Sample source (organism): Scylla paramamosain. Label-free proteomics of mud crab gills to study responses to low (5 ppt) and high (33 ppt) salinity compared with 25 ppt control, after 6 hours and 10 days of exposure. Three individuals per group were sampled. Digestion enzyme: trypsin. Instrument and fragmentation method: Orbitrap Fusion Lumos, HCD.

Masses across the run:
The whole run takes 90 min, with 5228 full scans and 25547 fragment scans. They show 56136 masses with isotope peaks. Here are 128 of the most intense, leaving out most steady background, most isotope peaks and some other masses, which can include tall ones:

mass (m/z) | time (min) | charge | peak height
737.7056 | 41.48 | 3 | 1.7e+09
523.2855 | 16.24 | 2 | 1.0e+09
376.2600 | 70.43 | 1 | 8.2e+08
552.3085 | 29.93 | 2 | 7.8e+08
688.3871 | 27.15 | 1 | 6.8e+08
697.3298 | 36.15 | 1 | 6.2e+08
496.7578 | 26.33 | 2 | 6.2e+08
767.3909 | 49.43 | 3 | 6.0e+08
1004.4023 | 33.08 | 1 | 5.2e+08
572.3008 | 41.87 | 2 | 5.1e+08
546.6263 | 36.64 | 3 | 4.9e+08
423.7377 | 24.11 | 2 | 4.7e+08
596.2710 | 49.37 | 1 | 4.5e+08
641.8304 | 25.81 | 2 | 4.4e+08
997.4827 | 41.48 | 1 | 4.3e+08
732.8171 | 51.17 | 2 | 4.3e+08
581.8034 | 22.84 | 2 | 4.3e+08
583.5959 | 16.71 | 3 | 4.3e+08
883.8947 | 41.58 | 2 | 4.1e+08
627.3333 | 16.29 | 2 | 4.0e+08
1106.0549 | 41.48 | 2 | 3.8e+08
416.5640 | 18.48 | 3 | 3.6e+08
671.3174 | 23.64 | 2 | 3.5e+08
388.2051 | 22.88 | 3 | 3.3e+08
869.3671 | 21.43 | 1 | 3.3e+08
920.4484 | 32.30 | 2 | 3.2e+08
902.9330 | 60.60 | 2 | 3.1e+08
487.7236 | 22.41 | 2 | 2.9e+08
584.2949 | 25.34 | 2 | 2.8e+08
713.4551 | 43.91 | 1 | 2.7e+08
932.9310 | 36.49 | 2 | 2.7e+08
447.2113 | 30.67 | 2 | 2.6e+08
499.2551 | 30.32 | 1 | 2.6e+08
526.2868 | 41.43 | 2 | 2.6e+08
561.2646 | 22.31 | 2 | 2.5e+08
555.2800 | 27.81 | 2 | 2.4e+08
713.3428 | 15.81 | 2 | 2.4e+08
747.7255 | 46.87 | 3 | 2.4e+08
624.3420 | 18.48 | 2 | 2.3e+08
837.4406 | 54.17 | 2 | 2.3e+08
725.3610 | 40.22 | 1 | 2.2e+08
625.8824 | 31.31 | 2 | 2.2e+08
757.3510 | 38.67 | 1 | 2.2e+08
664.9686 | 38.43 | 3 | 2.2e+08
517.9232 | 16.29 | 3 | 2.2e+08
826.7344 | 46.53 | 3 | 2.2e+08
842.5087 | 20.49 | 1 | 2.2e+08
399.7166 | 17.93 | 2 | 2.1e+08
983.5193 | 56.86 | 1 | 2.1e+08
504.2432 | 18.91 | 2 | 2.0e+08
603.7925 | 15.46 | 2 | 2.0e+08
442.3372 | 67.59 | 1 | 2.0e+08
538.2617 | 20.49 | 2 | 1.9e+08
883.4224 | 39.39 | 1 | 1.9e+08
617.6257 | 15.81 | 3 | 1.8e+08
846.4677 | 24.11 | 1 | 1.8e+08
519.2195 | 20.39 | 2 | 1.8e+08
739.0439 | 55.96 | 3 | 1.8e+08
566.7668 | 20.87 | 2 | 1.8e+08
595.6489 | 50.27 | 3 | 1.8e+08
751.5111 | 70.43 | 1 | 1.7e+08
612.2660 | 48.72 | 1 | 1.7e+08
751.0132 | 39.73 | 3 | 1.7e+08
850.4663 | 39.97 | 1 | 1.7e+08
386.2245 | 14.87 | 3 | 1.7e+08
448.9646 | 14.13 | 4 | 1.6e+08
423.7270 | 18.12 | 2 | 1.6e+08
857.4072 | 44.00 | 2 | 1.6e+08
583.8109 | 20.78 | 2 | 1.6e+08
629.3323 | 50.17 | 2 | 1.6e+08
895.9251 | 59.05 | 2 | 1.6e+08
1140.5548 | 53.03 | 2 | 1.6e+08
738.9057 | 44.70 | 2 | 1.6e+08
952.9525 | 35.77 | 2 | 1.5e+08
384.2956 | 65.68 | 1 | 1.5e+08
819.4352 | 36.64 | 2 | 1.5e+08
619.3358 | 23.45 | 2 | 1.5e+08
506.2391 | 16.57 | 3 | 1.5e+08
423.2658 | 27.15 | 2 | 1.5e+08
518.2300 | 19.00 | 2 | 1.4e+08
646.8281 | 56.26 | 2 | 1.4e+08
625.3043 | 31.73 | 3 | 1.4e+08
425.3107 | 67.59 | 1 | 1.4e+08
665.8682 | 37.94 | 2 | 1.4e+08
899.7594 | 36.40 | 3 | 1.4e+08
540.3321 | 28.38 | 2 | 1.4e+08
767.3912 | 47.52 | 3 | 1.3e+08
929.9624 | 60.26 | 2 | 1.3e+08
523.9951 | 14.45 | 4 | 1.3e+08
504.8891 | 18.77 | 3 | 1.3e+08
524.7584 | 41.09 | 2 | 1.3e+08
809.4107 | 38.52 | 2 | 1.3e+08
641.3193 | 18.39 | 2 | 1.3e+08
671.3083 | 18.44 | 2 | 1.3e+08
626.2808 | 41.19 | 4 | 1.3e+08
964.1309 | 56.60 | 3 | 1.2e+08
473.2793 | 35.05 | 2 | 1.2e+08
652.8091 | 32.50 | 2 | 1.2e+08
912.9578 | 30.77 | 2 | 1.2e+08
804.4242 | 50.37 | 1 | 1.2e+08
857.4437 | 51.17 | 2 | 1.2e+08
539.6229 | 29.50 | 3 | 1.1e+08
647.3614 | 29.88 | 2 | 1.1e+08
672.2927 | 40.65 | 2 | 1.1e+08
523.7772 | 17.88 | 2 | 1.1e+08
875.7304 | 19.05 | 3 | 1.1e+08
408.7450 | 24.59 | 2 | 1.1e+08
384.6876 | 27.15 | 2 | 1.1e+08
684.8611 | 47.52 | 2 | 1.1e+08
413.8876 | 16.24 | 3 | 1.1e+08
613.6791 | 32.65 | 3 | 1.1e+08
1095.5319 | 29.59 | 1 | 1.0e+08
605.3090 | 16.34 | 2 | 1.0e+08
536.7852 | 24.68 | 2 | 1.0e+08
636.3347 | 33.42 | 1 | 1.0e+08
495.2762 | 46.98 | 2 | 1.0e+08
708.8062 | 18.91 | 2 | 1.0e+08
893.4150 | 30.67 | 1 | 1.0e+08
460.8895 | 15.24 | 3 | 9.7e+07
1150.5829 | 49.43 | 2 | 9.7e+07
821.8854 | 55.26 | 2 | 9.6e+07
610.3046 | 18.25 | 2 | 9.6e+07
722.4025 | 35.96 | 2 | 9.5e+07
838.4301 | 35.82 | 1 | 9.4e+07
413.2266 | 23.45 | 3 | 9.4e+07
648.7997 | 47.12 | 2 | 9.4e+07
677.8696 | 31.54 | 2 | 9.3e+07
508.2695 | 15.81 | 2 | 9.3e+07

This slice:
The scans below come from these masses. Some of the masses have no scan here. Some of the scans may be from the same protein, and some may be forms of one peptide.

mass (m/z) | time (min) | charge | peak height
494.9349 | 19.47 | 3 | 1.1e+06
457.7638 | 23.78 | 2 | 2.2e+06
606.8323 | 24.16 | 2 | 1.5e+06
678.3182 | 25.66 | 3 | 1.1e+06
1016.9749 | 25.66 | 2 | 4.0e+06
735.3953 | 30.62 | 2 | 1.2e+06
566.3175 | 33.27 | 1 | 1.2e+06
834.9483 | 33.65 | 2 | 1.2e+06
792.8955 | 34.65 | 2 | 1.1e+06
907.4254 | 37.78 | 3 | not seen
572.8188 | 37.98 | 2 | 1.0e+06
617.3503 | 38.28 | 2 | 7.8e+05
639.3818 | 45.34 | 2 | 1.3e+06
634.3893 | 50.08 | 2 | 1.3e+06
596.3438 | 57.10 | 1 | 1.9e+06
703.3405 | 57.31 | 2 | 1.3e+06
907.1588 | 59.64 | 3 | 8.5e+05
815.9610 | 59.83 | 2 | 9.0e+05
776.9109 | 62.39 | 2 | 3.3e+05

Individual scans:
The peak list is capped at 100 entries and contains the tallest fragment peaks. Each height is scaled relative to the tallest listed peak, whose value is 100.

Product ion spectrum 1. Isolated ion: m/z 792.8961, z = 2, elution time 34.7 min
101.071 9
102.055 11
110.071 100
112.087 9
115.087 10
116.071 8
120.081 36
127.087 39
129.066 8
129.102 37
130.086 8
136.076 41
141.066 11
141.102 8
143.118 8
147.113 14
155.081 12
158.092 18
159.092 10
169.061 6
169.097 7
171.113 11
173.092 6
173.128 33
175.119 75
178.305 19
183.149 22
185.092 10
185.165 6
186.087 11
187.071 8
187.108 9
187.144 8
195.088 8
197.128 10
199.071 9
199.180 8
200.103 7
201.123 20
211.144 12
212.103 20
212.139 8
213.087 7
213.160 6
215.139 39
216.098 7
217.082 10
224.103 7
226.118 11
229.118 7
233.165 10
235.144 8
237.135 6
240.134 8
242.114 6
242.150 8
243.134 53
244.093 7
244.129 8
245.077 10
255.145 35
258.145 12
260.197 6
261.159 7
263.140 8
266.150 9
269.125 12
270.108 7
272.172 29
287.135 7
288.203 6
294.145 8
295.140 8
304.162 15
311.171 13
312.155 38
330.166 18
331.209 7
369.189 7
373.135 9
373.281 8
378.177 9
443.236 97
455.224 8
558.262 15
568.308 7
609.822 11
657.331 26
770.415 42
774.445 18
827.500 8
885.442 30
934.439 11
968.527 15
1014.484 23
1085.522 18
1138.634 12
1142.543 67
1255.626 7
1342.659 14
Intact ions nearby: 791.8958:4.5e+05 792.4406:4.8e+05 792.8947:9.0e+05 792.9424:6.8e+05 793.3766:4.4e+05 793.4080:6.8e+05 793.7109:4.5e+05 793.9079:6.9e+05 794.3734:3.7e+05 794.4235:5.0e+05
Candidate: LESIGAEDIVDGNPR
Chance of being right: 99%
Fragment ions:
102.06 → immonium E
112.09 → immonium R-NH3
158.09 → y1-NH3
175.12 → y1
215.14 → a2
240.13 → int SIG-H2O
242.15 → int IGA
243.13 → b2
255.15 → y2-NH3
258.15 → int SIG
269.13 → int GNP
272.17 → y2
312.16 → b3-H2O
330.17 → b3
369.19 → y3-NH3
373.14 → int GAED
443.24 → y4
558.26 → y5
657.33 → y6
770.42 → y7
885.44 → y8
1014.48 → y9
1085.52 → y10
1255.63 → y12
1342.66 → y13

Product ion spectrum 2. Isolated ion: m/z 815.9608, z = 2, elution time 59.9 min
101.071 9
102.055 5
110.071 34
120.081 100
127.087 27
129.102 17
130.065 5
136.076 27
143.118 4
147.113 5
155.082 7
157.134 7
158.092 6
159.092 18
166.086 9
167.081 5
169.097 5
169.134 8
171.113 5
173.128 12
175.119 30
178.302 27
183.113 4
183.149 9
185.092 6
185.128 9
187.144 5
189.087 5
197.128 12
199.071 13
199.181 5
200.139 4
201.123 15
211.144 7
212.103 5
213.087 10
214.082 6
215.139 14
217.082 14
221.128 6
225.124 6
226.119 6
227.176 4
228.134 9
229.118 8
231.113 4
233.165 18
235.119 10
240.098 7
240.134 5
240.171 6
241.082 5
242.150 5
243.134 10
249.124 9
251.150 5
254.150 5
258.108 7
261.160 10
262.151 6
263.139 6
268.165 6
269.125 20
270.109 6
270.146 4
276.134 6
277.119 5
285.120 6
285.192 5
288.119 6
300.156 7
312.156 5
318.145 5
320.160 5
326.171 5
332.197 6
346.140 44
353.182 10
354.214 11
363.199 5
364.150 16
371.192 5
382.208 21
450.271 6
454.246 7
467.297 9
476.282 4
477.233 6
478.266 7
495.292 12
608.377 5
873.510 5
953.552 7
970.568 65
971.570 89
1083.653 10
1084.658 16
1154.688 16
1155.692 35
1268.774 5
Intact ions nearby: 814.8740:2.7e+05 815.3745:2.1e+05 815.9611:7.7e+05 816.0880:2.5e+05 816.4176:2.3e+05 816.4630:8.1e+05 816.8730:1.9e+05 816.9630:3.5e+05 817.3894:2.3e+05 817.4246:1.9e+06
Candidate: DTFIALPGNLLITSR
Chance of being right: 99%
Fragment ions:
120.08 → immonium F
158.09 → y1-NH3
175.12 → y1
189.09 → a2
199.07 → b2-H2O
217.08 → b2
262.15 → y2
268.17 → int LPG
269.13 → int PGN
332.20 → int FIA
346.14 → b3-H2O
363.20 → y3
364.15 → b3
382.21 → int LPGN
476.28 → y4
477.23 → b4
495.29 → int PGNLL
608.38 → int PGNLLI
873.51 → y8
970.57 → y9
1083.65 → y10
1154.69 → y11

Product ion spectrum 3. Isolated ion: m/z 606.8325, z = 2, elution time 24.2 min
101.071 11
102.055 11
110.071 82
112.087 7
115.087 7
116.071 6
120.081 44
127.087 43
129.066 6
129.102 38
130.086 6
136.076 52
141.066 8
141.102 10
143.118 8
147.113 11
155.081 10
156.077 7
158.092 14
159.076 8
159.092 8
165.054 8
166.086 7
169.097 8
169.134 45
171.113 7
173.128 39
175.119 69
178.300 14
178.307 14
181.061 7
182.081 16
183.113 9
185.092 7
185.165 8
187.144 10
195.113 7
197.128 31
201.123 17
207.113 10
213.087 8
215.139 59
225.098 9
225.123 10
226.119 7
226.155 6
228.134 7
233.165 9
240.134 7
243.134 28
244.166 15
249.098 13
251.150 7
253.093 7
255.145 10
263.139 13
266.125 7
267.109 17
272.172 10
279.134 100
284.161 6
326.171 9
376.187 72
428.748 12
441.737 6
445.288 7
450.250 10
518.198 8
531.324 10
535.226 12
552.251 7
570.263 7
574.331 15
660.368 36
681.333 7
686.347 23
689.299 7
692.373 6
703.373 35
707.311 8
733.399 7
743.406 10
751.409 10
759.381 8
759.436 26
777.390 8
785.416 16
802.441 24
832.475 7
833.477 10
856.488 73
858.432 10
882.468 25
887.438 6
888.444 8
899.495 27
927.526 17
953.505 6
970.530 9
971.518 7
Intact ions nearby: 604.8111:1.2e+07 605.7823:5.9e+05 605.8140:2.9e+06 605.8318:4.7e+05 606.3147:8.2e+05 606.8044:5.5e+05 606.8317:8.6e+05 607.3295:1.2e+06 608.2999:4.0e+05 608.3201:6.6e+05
Candidate: ELAPVEEK(+43.01)VR
Chance of being right: 90%
Fragment ions:
102.06 → a1
112.09 → immonium R-NH3
158.09 → y1-NH3
175.12 → y1
215.14 → a2
225.12 → b2-H2O
243.13 → b2
326.17 → int PVE
441.74 → y7-NH3++
445.29 → y3
450.25 → y7++
574.33 → y4
686.35 → y5-NH3
703.37 → y5
785.42 → y6-NH3
802.44 → y6
882.47 → y7-NH3
899.50 → y7
953.51 → y8-NH3
970.53 → y8

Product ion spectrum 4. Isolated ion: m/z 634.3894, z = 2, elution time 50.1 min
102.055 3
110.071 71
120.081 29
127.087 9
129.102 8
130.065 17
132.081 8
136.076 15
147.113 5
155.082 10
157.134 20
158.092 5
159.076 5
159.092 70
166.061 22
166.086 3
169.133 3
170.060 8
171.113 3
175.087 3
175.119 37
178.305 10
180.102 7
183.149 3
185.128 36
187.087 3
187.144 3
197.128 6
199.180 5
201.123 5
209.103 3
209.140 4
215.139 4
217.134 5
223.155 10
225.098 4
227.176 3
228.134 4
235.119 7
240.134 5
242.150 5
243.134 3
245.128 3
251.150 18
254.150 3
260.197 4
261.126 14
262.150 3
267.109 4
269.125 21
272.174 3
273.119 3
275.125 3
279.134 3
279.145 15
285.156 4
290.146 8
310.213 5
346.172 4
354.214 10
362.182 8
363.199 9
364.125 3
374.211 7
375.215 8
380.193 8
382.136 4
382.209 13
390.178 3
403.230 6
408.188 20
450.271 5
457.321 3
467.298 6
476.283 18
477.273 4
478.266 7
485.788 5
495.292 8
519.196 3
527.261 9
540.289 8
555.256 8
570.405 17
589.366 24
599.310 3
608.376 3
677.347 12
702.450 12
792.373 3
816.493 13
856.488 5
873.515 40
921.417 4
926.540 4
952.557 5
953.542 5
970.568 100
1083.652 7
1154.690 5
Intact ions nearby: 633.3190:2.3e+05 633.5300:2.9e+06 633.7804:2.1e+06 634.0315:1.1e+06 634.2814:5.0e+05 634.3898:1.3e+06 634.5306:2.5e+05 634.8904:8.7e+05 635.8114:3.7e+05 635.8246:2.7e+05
Against scan 2, this peptide measures about 363.14 Da lighter. The peaks in common include that scan's y1, y2, y3, y4, y8, y9, y10 and y11.
Candidate: IALPGNLLITSR
Chance of being right: 99%
Fragment ions:
157.13 → a2
158.09 → y1-NH3
175.12 → y1
185.13 → b2
245.13 → y2-NH3
262.15 → y2
269.13 → int PGN
285.16 → int GNL
346.17 → y3-NH3
363.20 → y3
382.21 → int LPGN
476.28 → y4
477.27 → y9-NH3++
485.79 → y9++
495.29 → int PGNLL
589.37 → y5
608.38 → int PGNLLI
702.45 → y6
816.49 → y7
856.49 → y8-NH3
873.52 → y8
952.56 → y9-H2O
953.54 → y9-NH3
970.57 → y9
1083.65 → y10
1154.69 → y11

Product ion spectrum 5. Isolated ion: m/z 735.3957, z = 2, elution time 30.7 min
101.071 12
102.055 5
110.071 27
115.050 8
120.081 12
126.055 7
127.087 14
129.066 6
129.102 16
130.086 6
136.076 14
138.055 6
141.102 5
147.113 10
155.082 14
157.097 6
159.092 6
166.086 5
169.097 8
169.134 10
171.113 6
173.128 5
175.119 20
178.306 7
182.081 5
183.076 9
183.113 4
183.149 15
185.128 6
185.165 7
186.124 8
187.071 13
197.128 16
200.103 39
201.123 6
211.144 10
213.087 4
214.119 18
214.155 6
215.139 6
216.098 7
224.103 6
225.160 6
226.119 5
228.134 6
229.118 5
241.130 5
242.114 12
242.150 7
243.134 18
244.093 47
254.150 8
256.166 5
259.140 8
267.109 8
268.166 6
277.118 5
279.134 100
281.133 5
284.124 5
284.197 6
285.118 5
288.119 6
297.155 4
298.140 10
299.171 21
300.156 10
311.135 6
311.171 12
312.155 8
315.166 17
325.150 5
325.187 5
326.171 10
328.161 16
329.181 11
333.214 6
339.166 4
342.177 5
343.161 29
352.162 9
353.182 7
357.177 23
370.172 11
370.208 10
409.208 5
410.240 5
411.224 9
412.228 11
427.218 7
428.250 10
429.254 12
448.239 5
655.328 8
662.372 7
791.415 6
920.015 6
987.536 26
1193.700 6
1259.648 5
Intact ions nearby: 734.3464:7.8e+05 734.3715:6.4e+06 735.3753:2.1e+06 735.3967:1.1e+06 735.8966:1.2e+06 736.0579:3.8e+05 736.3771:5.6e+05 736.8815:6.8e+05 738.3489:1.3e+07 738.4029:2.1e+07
Candidate: LPGSQPVETLDSVK
Chance of being right: 90%
Fragment ions:
101.07 → immonium Q
102.06 → immonium E
129.10 → y1-H2O
130.09 → y1-NH3
147.11 → y1
183.15 → a2
211.14 → b2
268.17 → b3
333.21 → y3
448.24 → y4
662.37 → y6
791.42 → y7
987.54 → y9
1259.65 → y12

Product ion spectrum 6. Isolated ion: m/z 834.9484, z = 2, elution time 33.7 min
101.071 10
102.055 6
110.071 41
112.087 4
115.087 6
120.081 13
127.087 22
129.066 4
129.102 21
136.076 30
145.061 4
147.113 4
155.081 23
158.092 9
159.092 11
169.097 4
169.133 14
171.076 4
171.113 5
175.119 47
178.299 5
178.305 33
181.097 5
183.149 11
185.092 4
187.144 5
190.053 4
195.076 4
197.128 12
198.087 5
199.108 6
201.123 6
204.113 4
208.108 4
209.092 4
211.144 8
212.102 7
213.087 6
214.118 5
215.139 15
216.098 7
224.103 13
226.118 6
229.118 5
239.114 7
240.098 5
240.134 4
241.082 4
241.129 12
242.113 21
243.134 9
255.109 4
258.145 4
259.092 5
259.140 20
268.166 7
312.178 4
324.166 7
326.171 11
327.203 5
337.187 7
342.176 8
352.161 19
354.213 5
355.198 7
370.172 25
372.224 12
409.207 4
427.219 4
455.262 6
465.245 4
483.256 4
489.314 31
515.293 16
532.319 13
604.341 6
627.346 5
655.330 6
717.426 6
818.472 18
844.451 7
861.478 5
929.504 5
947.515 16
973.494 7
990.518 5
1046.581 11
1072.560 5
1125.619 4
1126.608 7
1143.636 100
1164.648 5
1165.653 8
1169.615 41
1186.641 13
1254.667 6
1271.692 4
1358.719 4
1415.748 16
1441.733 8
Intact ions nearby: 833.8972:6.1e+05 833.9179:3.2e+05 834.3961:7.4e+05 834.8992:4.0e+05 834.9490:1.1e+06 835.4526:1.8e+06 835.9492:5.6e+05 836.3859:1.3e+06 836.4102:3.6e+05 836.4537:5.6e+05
Candidate: no reliable match

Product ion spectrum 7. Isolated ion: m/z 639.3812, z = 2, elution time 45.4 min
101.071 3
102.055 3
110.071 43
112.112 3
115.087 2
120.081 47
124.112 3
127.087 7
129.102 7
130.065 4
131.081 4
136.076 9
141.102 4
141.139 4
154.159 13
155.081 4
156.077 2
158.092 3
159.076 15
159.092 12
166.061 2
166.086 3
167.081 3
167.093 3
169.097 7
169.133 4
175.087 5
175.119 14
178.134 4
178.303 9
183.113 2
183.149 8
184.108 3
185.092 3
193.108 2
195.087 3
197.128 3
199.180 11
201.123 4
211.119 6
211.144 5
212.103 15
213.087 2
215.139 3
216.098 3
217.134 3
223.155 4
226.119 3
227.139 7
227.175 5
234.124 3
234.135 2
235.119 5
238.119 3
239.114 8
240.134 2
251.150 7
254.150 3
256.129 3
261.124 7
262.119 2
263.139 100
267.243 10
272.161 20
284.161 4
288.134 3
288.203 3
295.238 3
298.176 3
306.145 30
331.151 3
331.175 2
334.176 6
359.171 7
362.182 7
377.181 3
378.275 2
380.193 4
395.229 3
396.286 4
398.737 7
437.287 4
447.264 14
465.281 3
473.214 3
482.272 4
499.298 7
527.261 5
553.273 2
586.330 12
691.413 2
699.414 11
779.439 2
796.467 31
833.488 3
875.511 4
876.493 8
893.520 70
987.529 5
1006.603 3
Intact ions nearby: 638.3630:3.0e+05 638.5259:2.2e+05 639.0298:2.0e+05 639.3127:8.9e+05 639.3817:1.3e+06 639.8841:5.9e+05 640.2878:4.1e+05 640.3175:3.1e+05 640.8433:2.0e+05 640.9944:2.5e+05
Candidate: SALLPPLSPNLR
Chance of being right: 99%
Fragment ions:
131.08 → a2
158.09 → y1-NH3
159.08 → b2
175.12 → y1
254.15 → b3-H2O
272.16 → b3
288.20 → y2
298.18 → int PLS
395.23 → int PPLS
398.74 → y7++
447.26 → y8++
482.27 → y4-NH3
499.30 → y4
586.33 → y5
699.41 → y6
779.44 → y7-NH3
796.47 → y7
875.51 → y8-H2O
876.49 → y8-NH3
893.52 → y8
1006.60 → y9

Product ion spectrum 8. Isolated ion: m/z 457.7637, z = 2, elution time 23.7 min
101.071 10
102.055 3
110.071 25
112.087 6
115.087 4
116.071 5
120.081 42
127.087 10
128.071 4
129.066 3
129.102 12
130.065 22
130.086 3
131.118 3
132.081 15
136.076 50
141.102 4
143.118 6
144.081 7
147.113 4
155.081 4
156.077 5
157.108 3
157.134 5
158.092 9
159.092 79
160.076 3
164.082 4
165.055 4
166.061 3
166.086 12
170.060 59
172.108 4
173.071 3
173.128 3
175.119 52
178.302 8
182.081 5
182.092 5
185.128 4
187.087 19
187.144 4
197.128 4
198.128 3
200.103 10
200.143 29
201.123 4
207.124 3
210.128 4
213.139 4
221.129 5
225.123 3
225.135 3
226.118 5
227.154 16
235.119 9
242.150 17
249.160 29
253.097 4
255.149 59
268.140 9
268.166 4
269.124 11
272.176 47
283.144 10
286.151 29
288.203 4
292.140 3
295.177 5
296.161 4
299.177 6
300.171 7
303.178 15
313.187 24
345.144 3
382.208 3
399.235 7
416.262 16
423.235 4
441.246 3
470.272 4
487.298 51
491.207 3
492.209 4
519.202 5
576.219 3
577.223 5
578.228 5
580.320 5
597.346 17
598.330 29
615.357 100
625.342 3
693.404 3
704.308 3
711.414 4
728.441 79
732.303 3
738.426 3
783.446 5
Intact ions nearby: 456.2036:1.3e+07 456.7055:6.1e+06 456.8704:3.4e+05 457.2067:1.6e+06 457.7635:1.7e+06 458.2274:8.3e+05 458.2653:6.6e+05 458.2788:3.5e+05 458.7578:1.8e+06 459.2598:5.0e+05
Candidate: WLQAIQR
Chance of being right: 99%
Fragment ions:
101.07 → immonium Q
112.09 → immonium R-NH3
157.11 → y1-H2O
157.13 → int AI-CO
158.09 → y1-NH3
159.09 → immonium W
172.11 → int QA-CO
175.12 → y1
185.13 → int AI
200.10 → int QA
242.15 → int LQ
272.18 → a2
286.15 → y2-NH3
300.17 → b2
303.18 → y2
313.19 → int LQA
399.24 → y3-NH3
416.26 → y3
441.25 → int QAIQ
470.27 → y4-NH3
487.30 → y4
598.33 → y5-NH3
615.36 → y5
711.41 → y6-NH3
728.44 → y6

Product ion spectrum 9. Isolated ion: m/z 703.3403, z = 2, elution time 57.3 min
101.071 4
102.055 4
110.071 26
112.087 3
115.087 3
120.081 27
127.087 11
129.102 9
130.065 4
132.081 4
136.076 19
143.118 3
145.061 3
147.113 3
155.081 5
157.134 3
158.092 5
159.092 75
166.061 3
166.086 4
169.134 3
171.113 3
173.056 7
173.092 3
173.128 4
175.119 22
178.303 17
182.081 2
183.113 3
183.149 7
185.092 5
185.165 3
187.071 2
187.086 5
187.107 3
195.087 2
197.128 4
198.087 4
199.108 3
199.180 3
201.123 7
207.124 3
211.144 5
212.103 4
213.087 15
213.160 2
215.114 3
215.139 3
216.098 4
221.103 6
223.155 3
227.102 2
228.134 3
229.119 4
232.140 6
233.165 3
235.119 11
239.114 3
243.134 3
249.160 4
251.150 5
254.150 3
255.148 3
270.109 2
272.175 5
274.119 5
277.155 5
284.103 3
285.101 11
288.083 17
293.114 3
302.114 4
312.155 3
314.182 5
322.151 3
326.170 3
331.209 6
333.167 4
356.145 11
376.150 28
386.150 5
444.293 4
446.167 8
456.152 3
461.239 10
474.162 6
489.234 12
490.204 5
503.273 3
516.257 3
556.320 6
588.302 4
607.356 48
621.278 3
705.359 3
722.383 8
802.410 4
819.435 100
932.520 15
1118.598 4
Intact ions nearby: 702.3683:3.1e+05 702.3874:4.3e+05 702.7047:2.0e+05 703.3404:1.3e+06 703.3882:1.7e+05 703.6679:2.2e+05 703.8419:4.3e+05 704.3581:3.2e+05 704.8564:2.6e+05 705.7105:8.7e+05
Candidate: DGDWLPDYIVGR
Chance of being right: 99%
Fragment ions:
112.09 → immonium R-NH3
136.08 → immonium Y
145.06 → a2
158.09 → y1-NH3
159.09 → immonium W
173.06 → b2
175.12 → y1
183.15 → int LP-CO
185.09 → int PD-CO
185.17 → int IV-CO
211.14 → int LP
213.09 → int PD
213.16 → int IV
215.11 → y2-NH3
232.14 → y2
249.16 → int YI-CO
274.12 → int DW-CO
277.16 → int YI
288.08 → b3
302.11 → int DW
314.18 → y3-NH3
326.17 → int LPD
331.21 → y3
376.15 → int PDY
444.29 → y4
446.17 → a4
456.15 → b4-H2O
474.16 → b4
489.23 → int LPDY
588.30 → int PDYIV
607.36 → y5
705.36 → y6-NH3
722.38 → y6
802.41 → y7-NH3
819.44 → y7
932.52 → y8
1118.60 → y9

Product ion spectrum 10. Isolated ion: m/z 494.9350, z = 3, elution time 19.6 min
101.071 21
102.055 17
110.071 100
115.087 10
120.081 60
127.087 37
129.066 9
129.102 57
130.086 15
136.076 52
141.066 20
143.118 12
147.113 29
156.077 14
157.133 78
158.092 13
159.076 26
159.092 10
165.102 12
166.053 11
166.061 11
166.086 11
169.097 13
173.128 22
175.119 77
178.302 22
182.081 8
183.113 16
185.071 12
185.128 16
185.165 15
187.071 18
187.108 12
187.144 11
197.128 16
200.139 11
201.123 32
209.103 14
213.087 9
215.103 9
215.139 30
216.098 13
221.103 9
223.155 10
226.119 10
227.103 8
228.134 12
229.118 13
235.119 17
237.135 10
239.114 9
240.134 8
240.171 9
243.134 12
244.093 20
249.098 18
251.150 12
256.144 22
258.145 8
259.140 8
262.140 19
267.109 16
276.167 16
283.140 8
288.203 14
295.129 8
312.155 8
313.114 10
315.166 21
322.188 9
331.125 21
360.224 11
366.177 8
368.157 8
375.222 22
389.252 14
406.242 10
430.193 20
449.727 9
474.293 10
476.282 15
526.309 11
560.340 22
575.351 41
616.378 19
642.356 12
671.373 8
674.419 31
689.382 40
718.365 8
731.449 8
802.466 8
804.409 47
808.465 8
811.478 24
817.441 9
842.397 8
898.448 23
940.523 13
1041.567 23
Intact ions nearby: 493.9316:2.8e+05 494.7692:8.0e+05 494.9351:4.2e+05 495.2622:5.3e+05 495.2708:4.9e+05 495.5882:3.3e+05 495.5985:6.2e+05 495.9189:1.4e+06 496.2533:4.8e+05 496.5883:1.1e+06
Candidate: VDQVTEHVVTVTR
Chance of being right: 99%
Fragment ions:
101.07 → immonium Q
102.06 → immonium E
110.07 → immonium H
158.09 → y1-NH3
175.12 → y1
187.11 → a2
215.10 → b2
259.14 → y2-NH3
276.17 → y2
315.17 → a3
366.18 → int EHV
368.16 → int TEH
406.24 → y7++
476.28 → y4
575.35 → y5
674.42 → y6
811.48 → y7
940.52 → y8
1041.57 → y9

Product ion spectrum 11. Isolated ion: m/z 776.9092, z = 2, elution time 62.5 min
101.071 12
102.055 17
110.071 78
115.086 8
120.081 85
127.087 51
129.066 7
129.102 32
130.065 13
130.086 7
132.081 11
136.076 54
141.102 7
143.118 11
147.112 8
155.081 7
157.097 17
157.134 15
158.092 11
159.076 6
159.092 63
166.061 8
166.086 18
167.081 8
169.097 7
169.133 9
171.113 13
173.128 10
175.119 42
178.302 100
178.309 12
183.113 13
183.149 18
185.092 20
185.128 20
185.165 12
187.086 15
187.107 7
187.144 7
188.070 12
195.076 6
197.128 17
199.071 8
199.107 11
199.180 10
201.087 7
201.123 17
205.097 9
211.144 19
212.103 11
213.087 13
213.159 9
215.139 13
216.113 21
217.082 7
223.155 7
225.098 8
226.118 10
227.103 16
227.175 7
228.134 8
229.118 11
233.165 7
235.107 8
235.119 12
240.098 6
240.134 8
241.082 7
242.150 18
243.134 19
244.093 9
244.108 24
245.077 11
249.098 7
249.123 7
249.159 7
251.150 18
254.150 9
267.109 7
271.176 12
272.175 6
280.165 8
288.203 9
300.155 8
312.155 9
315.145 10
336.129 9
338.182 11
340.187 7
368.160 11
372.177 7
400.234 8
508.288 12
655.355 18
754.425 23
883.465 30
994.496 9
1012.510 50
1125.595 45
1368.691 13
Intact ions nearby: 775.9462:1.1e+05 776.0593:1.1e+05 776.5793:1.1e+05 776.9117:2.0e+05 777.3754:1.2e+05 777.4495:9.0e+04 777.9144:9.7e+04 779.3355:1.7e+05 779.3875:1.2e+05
Candidate: LAGWLEEVFGYLR
Chance of being right: 99%
Fragment ions:
102.06 → immonium E
120.08 → immonium F
136.08 → immonium Y
157.13 → a2
158.09 → y1-NH3
159.09 → immonium W
175.12 → y1
185.13 → b2
242.15 → b3
271.18 → y2-NH3
288.20 → y2
315.15 → int AGW
368.16 → int FGY
372.18 → int LEE
508.29 → y4
655.36 → y5
754.43 → y6
883.47 → y7
994.50 → y8-H2O
1012.51 → y8
1125.60 → y9
1368.69 → y11

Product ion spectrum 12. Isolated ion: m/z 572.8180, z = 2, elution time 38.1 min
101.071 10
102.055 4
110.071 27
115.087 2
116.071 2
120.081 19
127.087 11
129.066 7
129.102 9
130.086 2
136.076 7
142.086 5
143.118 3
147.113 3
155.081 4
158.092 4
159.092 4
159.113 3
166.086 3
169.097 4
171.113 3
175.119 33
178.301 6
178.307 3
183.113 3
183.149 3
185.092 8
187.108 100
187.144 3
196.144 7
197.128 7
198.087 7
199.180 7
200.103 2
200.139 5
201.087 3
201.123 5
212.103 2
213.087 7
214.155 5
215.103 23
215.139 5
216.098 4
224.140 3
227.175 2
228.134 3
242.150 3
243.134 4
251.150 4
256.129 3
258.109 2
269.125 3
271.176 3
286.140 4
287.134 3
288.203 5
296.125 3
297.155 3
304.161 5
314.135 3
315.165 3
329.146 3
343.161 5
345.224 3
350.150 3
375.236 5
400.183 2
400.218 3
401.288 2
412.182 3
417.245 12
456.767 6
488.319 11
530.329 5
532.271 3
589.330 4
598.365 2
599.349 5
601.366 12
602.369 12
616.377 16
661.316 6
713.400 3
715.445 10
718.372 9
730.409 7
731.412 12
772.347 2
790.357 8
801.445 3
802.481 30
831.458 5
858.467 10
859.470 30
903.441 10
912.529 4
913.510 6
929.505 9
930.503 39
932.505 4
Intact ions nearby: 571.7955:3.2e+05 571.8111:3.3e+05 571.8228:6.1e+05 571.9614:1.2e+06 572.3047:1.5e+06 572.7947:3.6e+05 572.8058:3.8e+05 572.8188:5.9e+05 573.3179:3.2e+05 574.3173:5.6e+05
Candidate: DVQSVQSLLR
Chance of being right: 99%
Fragment ions:
101.07 → immonium Q
158.09 → y1-NH3
175.12 → y1
187.11 → a2
215.10 → b2
271.18 → y2-NH3
288.20 → y2
315.17 → a3
343.16 → b3
401.29 → y3
412.18 → b4-H2O
456.77 → y8-H2O++
488.32 → y4
598.37 → y5-H2O
599.35 → y5-NH3
616.38 → y5
715.45 → y6
802.48 → y7
912.53 → y8-H2O
913.51 → y8-NH3
Probably co-isolated: DVAGAEALLER (2+), giving b3 286.14, y2 304.16, y3 417.25, y4 530.33, y5 601.37, y6 730.41, y7 801.45, y8 858.47, y9 929.51

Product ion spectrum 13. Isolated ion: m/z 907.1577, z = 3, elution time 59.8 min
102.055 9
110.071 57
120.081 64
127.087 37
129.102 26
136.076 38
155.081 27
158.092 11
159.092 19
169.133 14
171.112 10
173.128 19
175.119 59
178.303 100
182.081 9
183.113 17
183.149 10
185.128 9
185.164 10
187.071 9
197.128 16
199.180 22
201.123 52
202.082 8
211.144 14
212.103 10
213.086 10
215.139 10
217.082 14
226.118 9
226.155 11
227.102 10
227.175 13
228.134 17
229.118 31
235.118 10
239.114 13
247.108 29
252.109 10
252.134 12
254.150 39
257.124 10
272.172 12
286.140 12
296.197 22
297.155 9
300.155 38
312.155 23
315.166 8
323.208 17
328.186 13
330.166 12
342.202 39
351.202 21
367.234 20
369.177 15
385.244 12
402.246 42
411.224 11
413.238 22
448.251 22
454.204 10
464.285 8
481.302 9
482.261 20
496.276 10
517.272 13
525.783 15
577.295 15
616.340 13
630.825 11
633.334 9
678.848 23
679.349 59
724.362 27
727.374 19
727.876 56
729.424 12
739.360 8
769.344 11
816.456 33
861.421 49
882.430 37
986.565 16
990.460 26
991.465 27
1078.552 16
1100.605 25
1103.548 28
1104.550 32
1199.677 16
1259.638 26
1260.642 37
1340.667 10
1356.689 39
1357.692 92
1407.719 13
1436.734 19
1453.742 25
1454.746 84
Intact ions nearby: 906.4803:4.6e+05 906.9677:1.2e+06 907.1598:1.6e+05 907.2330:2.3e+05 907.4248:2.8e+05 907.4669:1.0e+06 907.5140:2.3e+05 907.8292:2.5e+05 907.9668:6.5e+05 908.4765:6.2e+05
Candidate: ISEVTTHNPVLTDIVNGLSLVDLNR
Chance of being right: 99%
Fragment ions:
102.06 → immonium E
110.07 → immonium H
158.09 → y1-NH3
173.13 → a2
175.12 → y1
183.11 → b2-H2O
201.12 → b2
312.16 → b3-H2O
328.19 → int DIV
330.17 → b3
402.25 → y3
411.22 → b4-H2O
454.20 → int TTHN
517.27 → y4
616.34 → y5
729.42 → y6
816.46 → y7
882.43 → b8
986.57 → y9
1078.55 → b10
1100.61 → y10
1199.68 → y11
1407.72 → b13

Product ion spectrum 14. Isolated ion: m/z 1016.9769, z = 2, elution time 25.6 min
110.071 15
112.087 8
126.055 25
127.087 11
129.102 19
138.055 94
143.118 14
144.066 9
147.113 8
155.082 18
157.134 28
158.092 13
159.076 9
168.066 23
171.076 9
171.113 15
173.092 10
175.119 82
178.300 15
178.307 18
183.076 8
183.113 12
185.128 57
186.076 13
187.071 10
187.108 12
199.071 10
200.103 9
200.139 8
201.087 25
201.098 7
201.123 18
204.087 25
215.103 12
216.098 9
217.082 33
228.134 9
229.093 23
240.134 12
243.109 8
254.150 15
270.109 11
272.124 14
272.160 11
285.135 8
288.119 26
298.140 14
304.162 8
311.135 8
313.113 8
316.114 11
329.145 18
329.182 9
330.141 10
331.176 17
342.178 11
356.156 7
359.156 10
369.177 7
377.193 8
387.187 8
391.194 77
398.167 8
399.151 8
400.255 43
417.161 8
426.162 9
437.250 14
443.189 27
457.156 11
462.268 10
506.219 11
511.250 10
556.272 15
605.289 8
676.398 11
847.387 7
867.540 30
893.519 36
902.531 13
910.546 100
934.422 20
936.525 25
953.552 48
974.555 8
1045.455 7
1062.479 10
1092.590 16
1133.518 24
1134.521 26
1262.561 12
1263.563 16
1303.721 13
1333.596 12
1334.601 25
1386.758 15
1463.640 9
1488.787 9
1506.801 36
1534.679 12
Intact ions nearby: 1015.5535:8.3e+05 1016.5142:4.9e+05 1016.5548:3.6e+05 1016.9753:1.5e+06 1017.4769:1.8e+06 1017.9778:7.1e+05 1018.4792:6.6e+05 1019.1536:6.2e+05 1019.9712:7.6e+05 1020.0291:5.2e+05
Candidate: IAVTDAEAEAQSNQVDSER
Chance of being right: 99%
Fragment ions:
112.09 → immonium R-NH3
157.13 → a2
158.09 → y1-NH3
175.12 → y1
185.13 → b2
254.15 → int AVT-H2O
270.11 → int TDA-H2O
272.12 → int AEA
272.16 → int AVT
288.12 → int TDA
304.16 → y2
311.14 → int EAQ-H2O
316.11 → int DAE
329.15 → int EAQ
330.14 → int QSN
342.18 → int NQV
387.19 → int AVTD
391.19 → y3
417.16 → int TDAE
506.22 → y4
605.29 → y5
847.39 → y7
934.42 → y8
1045.46 → y9-NH3
1062.48 → y9
1133.52 → y10
1134.52 → y10 M+1
1262.56 → y11
1263.56 → y11 M+1
1333.60 → y12

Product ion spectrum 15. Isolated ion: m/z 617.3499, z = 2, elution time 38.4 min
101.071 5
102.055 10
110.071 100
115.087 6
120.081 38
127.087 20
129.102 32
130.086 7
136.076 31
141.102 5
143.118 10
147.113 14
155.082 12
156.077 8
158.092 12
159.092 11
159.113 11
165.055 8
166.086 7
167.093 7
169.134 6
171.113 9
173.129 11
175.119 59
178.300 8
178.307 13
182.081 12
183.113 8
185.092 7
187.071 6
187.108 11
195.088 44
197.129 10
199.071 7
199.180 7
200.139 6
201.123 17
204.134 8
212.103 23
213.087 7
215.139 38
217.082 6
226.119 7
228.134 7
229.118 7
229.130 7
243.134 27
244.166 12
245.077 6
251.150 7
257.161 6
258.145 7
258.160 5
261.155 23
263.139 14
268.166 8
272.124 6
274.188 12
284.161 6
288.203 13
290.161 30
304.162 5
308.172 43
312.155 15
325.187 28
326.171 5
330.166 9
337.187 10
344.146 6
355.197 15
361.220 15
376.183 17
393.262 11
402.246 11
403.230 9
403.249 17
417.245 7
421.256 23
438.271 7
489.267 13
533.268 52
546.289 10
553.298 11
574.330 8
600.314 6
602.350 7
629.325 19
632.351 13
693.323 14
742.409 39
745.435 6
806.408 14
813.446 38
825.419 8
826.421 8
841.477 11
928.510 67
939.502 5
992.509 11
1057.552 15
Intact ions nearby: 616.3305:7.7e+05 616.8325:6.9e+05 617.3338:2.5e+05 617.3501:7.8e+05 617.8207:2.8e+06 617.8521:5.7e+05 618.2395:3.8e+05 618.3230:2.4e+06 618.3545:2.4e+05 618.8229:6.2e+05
Candidate: HGLIPNLLDGGK
Chance of being right: 99%
Fragment ions:
110.07 → immonium H
129.10 → y1-H2O
130.09 → y1-NH3
147.11 → y1
167.09 → a2
187.11 → y2-NH3
195.09 → b2
204.13 → y2
261.16 → y3
290.16 → b3-H2O
308.17 → b3
325.19 → int IPN
376.18 → y4
393.26 → a4
403.25 → b4-H2O
421.26 → b4
438.27 → int LIPN
489.27 → y5
553.30 → int PNLLD
602.35 → y6
632.35 → b6
745.44 → b7
813.45 → y8
Probably co-isolated: LESVIM(+15.99)ELER (2+), giving y1 175.12, b2 243.13, y2 304.16, b3 330.17, y3 417.25, y4 546.29, y5 693.32, y6 806.41, y8 992.51

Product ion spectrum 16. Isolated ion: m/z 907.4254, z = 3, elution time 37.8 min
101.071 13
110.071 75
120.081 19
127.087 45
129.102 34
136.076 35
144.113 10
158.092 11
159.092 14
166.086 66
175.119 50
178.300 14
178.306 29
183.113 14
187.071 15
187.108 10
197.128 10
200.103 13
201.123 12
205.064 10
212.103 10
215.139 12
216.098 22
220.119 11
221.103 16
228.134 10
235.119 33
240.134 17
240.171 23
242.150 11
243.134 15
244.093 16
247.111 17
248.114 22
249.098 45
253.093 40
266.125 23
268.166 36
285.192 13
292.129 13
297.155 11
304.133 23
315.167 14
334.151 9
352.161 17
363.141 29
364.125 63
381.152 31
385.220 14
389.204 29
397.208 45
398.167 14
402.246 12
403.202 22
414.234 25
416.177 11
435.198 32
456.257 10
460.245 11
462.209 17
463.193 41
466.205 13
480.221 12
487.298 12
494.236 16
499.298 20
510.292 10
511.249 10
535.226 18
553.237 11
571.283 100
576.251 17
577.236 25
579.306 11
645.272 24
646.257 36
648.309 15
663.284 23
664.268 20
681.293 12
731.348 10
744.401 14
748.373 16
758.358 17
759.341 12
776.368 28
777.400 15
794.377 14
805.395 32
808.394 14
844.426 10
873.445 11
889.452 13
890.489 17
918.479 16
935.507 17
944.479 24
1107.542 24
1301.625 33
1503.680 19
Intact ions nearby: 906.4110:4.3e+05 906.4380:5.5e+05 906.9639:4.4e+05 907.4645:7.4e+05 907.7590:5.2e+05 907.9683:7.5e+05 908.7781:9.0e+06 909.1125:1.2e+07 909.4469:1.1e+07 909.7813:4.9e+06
Candidate: VM(+15.99)GVSQEGEGLISN(+0.98)GHYAEQEIQAR via the M+1 peak
Chance of being right: 90%
Fragment ions:
101.07 → immonium Q
110.07 → immonium H
136.08 → immonium Y
158.09 → y1-NH3
175.12 → y1
183.11 → b2-CH4SO
240.13 → b3-CH4SO
247.11 → b2
304.13 → b3
403.20 → b4
487.30 → y4
744.40 → y6
873.45 → y7
944.48 → y8
1107.54 → y9
1301.63 → y11
1503.68 → y13

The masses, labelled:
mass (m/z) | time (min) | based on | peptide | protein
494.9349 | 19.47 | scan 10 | VDQVTEHVVTVTR | Glycogen debranching enzyme (A0AAW0SGA8)
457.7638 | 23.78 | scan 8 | WLQAIQR | Glycogen debranching enzyme (A0AAW0SGA8)
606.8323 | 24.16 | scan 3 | ELAPVEEK(+43.01)VR | Uncharacterized protein (A0AAW0T3F9)
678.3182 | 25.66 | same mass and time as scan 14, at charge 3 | IAVTDAEAEAQSNQVDSER | Ubiquitin-activating enzyme E1 C-terminal domain-containing protein (A0AAW0UCH6)
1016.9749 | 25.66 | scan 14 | IAVTDAEAEAQSNQVDSER | Ubiquitin-activating enzyme E1 C-terminal domain-containing protein (A0AAW0UCH6)
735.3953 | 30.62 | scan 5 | LPGSQPVETLDSVK | Ubiquitin-activating enzyme E1 C-terminal domain-containing protein (A0AAW0UCH6)
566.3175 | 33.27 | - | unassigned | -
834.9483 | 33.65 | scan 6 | unassigned | -
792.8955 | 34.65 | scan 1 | LESIGAEDIVDGNPR | Uncharacterized protein (A0AAW0T3F9)
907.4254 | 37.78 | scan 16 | VM(+15.99)GVSQEGEGLISN(+0.98)GHYAEQEIQAR via the M+1 peak | Uncharacterized protein (A0AAW0T3F9)
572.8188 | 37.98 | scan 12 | DVQSVQSLLR | Uncharacterized protein (A0AAW0T3F9)
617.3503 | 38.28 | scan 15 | HGLIPNLLDGGK | Glycogen debranching enzyme (A0AAW0SGA8)
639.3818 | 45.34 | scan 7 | SALLPPLSPNLR | Glycogen debranching enzyme (A0AAW0SGA8)
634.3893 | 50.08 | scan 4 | IALPGNLLITSR | Glycogen debranching enzyme (A0AAW0SGA8)
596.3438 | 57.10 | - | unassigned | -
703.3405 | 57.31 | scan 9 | DGDWLPDYIVGR | Glycogen debranching enzyme (A0AAW0SGA8)
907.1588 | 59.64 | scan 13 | ISEVTTHNPVLTDIVNGLSLVDLNR | Glycogen debranching enzyme (A0AAW0SGA8)
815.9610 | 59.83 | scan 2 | DTFIALPGNLLITSR | Glycogen debranching enzyme (A0AAW0SGA8)
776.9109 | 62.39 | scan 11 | LAGWLEEVFGYLR | Glycogen debranching enzyme (A0AAW0SGA8)

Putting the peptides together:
- Scans 1, 3, 12 and 16: 4 peptides of Uncharacterized protein (O3P69_015136, A0AAW0T3F9). These scans cover residues 1403-1417, 2424-2433, 3278-3287 and 4157-4181 of its 4450 residues.
- Scans 2, 4, 7, 8, 9, 10, 11, 13 and 15: 9 peptides of Glycogen debranching enzyme (O3P69_011987, A0AAW0SGA8). These scans cover residues 1215-1227, 1373-1397, 1455-1466, 1476-1488, 1545-1556, 1595-1609, 1626-1637 and 1650-1656 of its 1964 residues.
- Scans 5 and 14: 2 peptides of Ubiquitin-activating enzyme E1 C-terminal domain-containing protein (O3P69_005128, A0AAW0UCH6). These scans cover residues 29-42 and 157-175 of its 352 residues.